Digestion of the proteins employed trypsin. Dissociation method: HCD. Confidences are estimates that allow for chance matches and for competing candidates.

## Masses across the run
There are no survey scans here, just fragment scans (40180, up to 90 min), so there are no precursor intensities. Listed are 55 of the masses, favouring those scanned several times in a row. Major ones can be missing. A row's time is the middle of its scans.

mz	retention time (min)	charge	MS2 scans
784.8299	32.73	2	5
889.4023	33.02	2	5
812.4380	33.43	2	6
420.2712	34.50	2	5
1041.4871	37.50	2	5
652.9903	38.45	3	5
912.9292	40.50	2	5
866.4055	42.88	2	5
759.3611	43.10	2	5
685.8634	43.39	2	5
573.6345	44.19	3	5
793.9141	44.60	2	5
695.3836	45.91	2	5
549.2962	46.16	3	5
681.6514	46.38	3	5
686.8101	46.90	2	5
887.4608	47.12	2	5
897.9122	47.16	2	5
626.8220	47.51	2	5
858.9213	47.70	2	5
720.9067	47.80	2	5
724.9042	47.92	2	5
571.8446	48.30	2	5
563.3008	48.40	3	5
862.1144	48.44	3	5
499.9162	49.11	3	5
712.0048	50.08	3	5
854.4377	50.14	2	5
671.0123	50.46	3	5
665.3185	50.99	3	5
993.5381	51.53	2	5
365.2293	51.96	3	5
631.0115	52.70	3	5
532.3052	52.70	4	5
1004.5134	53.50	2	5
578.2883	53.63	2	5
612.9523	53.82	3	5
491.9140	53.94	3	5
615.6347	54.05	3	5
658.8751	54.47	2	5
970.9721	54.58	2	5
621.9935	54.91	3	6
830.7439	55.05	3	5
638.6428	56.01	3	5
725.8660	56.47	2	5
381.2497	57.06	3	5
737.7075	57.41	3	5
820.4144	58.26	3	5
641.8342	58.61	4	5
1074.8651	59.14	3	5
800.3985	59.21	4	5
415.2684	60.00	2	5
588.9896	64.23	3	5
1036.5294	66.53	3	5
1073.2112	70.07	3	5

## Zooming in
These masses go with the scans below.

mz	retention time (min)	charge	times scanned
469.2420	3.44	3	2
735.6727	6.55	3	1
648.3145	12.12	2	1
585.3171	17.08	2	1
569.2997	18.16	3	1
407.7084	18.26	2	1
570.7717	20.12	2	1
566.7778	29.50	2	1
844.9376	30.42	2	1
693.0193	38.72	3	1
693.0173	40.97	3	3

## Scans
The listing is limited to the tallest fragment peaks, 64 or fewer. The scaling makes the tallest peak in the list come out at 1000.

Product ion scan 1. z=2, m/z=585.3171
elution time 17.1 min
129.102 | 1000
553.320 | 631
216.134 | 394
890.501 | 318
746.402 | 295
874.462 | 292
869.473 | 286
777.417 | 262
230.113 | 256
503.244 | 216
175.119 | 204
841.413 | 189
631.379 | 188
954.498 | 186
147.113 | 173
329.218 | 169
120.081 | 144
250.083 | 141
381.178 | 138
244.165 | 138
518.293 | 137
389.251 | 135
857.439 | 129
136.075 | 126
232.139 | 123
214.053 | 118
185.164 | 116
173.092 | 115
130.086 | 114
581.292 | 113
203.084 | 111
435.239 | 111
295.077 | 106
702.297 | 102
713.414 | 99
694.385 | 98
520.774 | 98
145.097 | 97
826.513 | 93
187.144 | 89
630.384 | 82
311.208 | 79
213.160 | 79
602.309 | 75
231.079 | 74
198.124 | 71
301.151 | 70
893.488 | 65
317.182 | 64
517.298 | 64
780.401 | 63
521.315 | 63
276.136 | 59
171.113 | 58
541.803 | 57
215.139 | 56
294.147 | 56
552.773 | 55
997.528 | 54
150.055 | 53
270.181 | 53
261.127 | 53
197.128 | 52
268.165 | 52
Likeliest peptide: ALQYLSTM(ox)VK
Estimated confidence: more likely than not, 80%
Identified fragments: 129.102 is y1-H2O, 130.086 is y1-NH3, 136.075 is imm. Y, 147.113 is y1, 329.218 is y3-CH4SO, 517.298 is y5-CH4SO, 553.320 is precursor-CH4SO++, 581.292 is y5, 630.384 is y6-CH4SO, 694.385 is y6, 777.417 is b7, 857.439 is y7

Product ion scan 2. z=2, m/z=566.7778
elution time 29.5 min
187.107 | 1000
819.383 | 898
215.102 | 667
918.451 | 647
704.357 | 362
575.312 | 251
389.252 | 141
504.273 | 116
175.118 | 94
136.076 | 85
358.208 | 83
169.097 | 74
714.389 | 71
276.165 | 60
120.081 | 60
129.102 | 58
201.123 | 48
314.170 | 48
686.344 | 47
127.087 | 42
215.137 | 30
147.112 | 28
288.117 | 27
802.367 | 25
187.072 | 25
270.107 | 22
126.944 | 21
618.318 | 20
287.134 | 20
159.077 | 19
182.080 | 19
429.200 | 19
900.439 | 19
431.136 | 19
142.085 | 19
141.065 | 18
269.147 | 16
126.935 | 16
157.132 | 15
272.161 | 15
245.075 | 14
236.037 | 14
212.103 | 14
Likeliest peptide: DVVDEADITR
Estimated confidence: almost certain, 99%
Identified fragments: 159.077 is internal-AD-CO, 175.118 is y1, 187.072 is internal-AD, 187.107 is a2, 215.102 is b2, 215.137 is internal-IT, 245.075 is internal-DE, 276.165 is y2, 314.170 is b3, 389.252 is y3, 429.200 is b4, 504.273 is y4, 575.312 is y5, 686.344 is y6-H2O, 704.357 is y6, 802.367 is y7-NH3, 819.383 is y7, 900.439 is y8-H2O, 918.451 is y8

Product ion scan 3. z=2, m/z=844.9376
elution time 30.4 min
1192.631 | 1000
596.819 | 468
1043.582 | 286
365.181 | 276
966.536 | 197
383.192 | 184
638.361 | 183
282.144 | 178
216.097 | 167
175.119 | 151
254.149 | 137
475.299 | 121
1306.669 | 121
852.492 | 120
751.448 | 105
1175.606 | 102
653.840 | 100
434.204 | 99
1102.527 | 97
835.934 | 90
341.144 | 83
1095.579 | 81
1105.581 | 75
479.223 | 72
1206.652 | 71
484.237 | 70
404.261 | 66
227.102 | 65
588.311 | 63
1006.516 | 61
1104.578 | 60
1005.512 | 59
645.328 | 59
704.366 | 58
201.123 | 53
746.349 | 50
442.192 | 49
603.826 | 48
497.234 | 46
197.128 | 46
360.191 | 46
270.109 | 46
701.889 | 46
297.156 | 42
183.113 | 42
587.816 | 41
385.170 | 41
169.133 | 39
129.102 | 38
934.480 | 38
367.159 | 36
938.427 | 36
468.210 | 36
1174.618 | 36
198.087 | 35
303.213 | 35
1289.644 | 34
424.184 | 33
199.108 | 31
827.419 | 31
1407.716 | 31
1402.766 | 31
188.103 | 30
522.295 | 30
Likeliest peptide: (pyro)-QAVTNPENTLYATKR
Estimated confidence: almost certain, 99%
Identified fragments: 175.119 is y1, 183.113 is internal-VT-H2O, 188.103 is internal-TN-CO, 198.087 is internal-TN-H2O, 199.108 is internal-PE-CO, 201.123 is internal-VT, 216.097 is internal-TN, 227.102 is internal-PE, 254.149 is a3, 282.144 is b3, 303.213 is y2, 341.144 is internal-NPE, 365.181 is b4-H2O, 383.192 is b4, 404.261 is y3, 442.192 is internal-TNPE, 475.299 is y4, 479.223 is b5-H2O, 497.234 is b5, 587.816 is y10-H2O++, 588.311 is y10-NH3++, 596.819 is y10++, 638.361 is y5, 645.328 is y11-NH3++, 653.840 is y11++, 704.366 is y12++, 751.448 is y6, 835.934 is precursor-H2O++, 852.492 is y7, 938.427 is b9, 966.536 is y8, 1095.579 is y9, 1174.618 is y10-H2O, 1175.606 is y10-NH3, 1192.631 is y10, 1289.644 is y11-NH3, 1306.669 is y11, 1407.716 is y12

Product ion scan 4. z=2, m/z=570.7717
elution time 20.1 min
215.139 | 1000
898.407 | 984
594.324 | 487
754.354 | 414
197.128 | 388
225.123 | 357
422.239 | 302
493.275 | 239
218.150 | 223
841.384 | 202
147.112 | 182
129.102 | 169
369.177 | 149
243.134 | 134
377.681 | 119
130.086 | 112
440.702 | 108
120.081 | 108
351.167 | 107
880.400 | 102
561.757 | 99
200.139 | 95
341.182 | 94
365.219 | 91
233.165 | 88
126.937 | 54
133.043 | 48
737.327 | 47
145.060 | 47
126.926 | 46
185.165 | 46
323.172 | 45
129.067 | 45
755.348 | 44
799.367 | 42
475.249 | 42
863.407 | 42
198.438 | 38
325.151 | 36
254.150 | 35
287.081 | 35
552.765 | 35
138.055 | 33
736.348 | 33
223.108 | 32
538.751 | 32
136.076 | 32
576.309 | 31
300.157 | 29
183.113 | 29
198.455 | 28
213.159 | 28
Likeliest peptide: ELGSC(cam)TAGFAK
Estimated confidence: almost certain, 99%
Identified fragments: 120.081 is imm. F, 129.067 is internal-AG, 129.102 is y1-H2O, 130.086 is y1-NH3, 133.043 is imm. C(cam), 145.060 is internal-GS, 147.112 is y1, 200.139 is y2-H2O, 215.139 is a2, 218.150 is y2, 225.123 is b2-H2O, 243.134 is b2, 300.157 is b3, 365.219 is y3, 369.177 is b4-H2O, 377.681 is y7++, 422.239 is y4, 440.702 is y9-H2O++, 493.275 is y5, 576.309 is y6-H2O, 594.324 is y6, 736.348 is y7-H2O, 737.327 is y7-NH3, 754.354 is y7, 841.384 is y8, 880.400 is y9-H2O, 898.407 is y9

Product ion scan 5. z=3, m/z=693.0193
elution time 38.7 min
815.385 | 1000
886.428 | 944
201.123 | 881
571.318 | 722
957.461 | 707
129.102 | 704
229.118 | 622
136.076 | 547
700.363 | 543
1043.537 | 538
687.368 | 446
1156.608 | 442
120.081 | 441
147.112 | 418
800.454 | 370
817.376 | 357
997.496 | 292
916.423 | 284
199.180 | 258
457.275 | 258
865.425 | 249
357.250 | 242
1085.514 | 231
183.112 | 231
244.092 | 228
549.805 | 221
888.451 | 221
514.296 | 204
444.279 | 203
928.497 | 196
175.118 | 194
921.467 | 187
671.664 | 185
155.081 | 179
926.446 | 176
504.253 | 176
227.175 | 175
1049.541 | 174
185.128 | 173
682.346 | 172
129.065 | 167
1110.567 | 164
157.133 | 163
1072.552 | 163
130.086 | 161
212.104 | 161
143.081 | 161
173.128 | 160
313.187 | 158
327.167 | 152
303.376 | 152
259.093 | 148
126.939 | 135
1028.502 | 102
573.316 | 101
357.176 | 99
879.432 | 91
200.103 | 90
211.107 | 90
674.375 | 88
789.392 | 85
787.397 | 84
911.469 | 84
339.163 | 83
Likeliest peptide: YKQM(ox)LLAGAGAAADEGGPNVK
Estimated confidence: almost certain, 99%
Identified fragments: 129.102 is y1-H2O, 130.086 is y1-NH3, 136.076 is imm. Y, 147.112 is y1, 200.103 is internal-AGA, 212.104 is internal-GGP, 244.092 is internal-EGG, 313.187 is internal-LAGA, 457.275 is y4, 514.296 is y5, 571.318 is y6, 682.346 is y7-H2O, 700.363 is y7, 815.385 is y8, 886.428 is y9, 916.423 is b19++, 957.461 is y10, 1028.502 is y11, 1049.541 is b10, 1085.514 is y12

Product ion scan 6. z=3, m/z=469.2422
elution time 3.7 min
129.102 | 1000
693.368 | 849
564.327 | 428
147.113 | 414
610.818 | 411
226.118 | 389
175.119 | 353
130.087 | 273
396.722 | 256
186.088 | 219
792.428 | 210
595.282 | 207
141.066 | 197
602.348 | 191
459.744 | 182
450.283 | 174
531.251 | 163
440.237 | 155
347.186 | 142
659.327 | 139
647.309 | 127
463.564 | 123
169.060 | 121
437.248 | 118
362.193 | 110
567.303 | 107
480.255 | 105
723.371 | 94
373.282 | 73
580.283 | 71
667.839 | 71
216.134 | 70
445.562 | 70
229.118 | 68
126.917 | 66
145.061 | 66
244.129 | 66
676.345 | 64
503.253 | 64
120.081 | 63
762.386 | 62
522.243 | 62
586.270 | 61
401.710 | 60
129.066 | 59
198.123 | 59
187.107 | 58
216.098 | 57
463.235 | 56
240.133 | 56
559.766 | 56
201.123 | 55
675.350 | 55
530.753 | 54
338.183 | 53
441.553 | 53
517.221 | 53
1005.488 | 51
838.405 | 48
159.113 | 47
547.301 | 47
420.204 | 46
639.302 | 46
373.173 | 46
Likeliest peptide: ANSKDKC(cam)GGDLLK
Estimated confidence: almost certain, 99%
Identified fragments: 129.102 is y1-H2O, 130.087 is y1-NH3, 147.113 is y1, 169.060 is b2-NH3, 186.088 is b2, 373.282 is y3, 445.562 is y12+++, 463.235 is precursor-H2O+++, 463.564 is precursor-NH3+++, 503.253 is y9++, 517.221 is b10++, 567.303 is y10++, 602.348 is y6, 610.818 is y11++, 659.327 is y12-NH3++, 667.839 is y12++, 762.386 is y7

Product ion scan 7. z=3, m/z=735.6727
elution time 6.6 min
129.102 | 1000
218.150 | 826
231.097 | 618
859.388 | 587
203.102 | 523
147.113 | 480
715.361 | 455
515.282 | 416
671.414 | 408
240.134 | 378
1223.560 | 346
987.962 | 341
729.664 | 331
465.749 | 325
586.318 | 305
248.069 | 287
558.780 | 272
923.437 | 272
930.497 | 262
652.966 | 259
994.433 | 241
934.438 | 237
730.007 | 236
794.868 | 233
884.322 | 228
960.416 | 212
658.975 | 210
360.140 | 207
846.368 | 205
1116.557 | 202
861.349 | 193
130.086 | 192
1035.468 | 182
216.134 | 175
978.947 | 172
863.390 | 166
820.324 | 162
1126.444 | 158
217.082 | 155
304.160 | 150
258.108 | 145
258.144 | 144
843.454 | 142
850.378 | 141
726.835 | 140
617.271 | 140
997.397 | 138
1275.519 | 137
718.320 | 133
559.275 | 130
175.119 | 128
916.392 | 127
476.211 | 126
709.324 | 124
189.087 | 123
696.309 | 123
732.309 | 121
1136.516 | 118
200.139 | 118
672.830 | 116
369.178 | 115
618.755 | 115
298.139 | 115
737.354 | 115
Likeliest peptide: TEEKEDEVEGESKEAPAEAK
Estimated confidence: almost certain, 99%
Identified fragments: 129.102 is y1-H2O, 130.086 is y1-NH3, 147.113 is y1, 189.087 is internal-ES-CO, 200.139 is y2-H2O, 203.102 is a2, 216.134 is internal-SK, 217.082 is internal-ES, 218.150 is y2, 231.097 is b2, 240.134 is internal-APA, 258.144 is y5++, 298.139 is internal-EAP, 360.140 is b3, 369.178 is internal-EAPA, 465.749 is y9++, 515.282 is y5, 558.780 is y11++, 586.318 is y6, 617.271 is b5, 658.975 is y18+++, 672.830 is y13++, 715.361 is y7, 729.664 is precursor-H2O+++, 732.309 is b6, 737.354 is y14++, 794.868 is y15++, 843.454 is y8, 850.378 is y16-H2O++, 859.388 is y16++, 861.349 is b7, 923.437 is y17++, 930.497 is y9, 960.416 is b8, 978.947 is y18-H2O++, 987.962 is y18++, 994.433 is b18++, 1116.557 is y11, 1275.519 is b11

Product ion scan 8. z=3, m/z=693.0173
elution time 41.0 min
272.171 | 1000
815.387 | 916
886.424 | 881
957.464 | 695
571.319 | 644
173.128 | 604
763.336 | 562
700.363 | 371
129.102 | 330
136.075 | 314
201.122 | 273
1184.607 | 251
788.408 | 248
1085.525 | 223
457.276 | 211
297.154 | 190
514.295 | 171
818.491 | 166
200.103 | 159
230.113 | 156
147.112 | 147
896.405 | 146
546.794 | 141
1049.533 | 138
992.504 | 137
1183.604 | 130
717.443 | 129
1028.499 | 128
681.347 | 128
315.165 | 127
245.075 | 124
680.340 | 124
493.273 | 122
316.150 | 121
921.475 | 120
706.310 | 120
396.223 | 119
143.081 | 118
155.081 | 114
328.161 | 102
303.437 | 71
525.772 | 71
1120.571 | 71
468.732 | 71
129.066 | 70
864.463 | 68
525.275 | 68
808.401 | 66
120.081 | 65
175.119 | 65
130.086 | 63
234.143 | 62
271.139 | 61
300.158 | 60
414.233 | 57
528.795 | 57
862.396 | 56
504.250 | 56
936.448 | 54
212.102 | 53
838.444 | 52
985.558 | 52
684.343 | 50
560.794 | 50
The same precursor as scan 5, but 2 min later. Recurring here: scan 5's y5, y6, y7, y8, y9, y10, y11 and y12.
Likeliest peptide: YKQM(ox)LLAGAGAAADEGGPNVK
Estimated confidence: almost certain, 99%
Identified fragments: 129.066 is internal-AG, 129.102 is y1-H2O, 130.086 is y1-NH3, 136.075 is imm. Y, 143.081 is internal-AA, 147.112 is y1, 155.081 is internal-GP, 200.103 is internal-AGA, 212.102 is internal-PN, 245.075 is internal-DE, 271.139 is internal-AGAA, 457.276 is y4, 514.295 is y5, 525.275 is b10++, 525.772 is b10++ M+1, 560.794 is b11++, 571.319 is y6, 680.340 is b5, 700.363 is y7, 815.387 is y8, 864.463 is b7, 886.424 is y9, 921.475 is b8, 957.464 is y10, 1028.499 is y11, 1049.533 is b10, 1085.525 is y12, 1120.571 is b11

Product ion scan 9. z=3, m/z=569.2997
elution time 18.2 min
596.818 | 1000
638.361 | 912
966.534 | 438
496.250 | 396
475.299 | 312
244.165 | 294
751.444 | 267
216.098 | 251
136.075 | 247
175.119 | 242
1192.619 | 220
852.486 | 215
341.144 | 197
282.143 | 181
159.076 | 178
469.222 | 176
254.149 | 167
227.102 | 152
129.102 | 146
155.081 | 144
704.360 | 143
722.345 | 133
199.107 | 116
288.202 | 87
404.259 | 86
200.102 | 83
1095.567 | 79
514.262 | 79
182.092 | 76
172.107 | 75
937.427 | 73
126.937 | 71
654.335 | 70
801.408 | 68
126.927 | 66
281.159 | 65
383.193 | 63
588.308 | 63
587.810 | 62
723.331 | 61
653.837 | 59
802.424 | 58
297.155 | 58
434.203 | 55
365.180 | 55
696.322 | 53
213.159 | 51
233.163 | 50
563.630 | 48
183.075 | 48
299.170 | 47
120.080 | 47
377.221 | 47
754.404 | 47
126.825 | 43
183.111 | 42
Against scan 3, the neutral mass is about 17.02 Da heavier. The peaks in common include that scan's y6, y7, y8, y9, y10, y10++, y11++ and y12++. Shifted by that mass: scan 3's b3 to 299.170, b5 to 514.262.
Likeliest peptide: QAVTNPENTLYATKR
Estimated confidence: almost certain, 99%
Identified fragments: 136.075 is imm. Y, 172.107 is a2, 175.119 is y1, 182.092 is b2-H2O, 183.075 is b2-NH3, 199.107 is internal-PE-CO, 200.102 is b2, 216.098 is internal-TN, 227.102 is internal-PE, 281.159 is b3-H2O, 282.143 is b3-NH3, 299.170 is b3, 341.144 is internal-NPE, 383.193 is b4-NH3, 404.259 is y3, 475.299 is y4, 496.250 is b5-H2O, 514.262 is b5, 563.630 is precursor-NH3+++, 587.810 is y10-H2O++, 588.308 is y10-NH3++, 596.818 is y10++, 638.361 is y5, 653.837 is y11++, 654.335 is y11++ M+1, 704.360 is y12++, 722.345 is b7-H2O, 723.331 is b7-NH3, 751.444 is y6, 852.486 is y7, 937.427 is b9-H2O, 966.534 is y8, 1095.567 is y9, 1192.619 is y10

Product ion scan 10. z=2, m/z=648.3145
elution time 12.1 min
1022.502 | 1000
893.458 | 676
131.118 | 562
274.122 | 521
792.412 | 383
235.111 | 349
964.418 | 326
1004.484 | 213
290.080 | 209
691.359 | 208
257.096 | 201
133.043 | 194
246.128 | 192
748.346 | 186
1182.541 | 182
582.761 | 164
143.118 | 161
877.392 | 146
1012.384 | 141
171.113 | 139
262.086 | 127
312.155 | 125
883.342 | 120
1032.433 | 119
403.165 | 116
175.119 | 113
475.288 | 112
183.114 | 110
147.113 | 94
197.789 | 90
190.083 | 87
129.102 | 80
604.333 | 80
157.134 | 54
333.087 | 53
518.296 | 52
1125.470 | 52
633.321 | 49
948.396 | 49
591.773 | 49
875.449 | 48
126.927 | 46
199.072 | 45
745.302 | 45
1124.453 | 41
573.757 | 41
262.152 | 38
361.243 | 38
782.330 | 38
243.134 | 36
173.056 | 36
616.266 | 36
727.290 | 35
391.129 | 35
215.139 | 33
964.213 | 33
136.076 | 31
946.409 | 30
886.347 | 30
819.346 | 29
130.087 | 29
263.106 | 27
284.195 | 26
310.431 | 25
Likeliest peptide: LC(cam)ETTSENTLK
Estimated confidence: almost certain, 99%
Identified fragments: 129.102 is y1-H2O, 130.087 is y1-NH3, 133.043 is imm. C(cam), 147.113 is y1, 215.139 is internal-TL, 246.128 is a2, 262.086 is internal-C(cam)E-CO, 274.122 is b2, 290.080 is internal-C(cam)E, 361.243 is y3, 391.129 is internal-C(cam)ET, 403.165 is b3, 475.288 is y4, 582.761 is y10-H2O++, 591.773 is y10++, 604.333 is y5, 691.359 is y6, 792.412 is y7, 875.449 is y8-H2O, 893.458 is y8, 1004.484 is y9-H2O, 1022.502 is y9, 1182.541 is y10
Likely co-fragmented peptide: DGC(cam)SEDDTLER [z=2] - 173.056 is b2, 175.119 is y1, 333.087 is b3, 518.296 is y4, 633.321 is y5, 748.346 is y6, 877.392 is y7, 964.418 is y8, 1124.453 is y9

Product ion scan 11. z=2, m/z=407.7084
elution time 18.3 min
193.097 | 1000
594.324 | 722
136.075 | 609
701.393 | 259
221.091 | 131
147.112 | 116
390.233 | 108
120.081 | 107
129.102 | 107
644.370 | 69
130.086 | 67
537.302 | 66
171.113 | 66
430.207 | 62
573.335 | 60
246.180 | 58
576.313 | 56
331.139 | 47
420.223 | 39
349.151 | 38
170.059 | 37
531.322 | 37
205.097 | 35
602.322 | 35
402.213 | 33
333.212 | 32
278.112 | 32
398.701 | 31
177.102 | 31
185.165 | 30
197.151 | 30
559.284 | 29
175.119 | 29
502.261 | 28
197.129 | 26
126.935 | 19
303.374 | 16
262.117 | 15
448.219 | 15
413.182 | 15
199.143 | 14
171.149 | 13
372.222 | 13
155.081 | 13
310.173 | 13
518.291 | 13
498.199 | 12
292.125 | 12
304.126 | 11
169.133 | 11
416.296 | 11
Likeliest peptide: GYGFGSVK
Estimated confidence: highly likely, 95%
Identified fragments: 120.081 is imm. F, 129.102 is y1-H2O, 130.086 is y1-NH3, 136.075 is imm. Y, 147.112 is y1, 177.102 is internal-GF-CO, 193.097 is a2, 205.097 is internal-GF, 221.091 is b2, 246.180 is y2, 262.117 is internal-GFG, 278.112 is b3, 333.212 is y3, 349.151 is internal-GFGS, 372.222 is y4-H2O, 390.233 is y4, 398.701 is precursor-H2O++, 537.302 is y5, 576.313 is y6-H2O, 594.324 is y6

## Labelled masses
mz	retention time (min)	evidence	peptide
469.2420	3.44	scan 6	ANSKDKC(cam)GGDLLK
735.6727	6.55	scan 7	TEEKEDEVEGESKEAPAEAK
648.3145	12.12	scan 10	LC(cam)ETTSENTLK
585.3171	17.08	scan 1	ALQYLSTM(ox)VK (uncertain)
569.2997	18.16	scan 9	QAVTNPENTLYATKR
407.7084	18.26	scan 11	GYGFGSVK
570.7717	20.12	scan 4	ELGSC(cam)TAGFAK
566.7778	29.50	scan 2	DVVDEADITR
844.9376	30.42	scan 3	(pyro)-QAVTNPENTLYATKR
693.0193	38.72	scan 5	YKQM(ox)LLAGAGAAADEGGPNVK
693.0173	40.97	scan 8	YKQM(ox)LLAGAGAAADEGGPNVK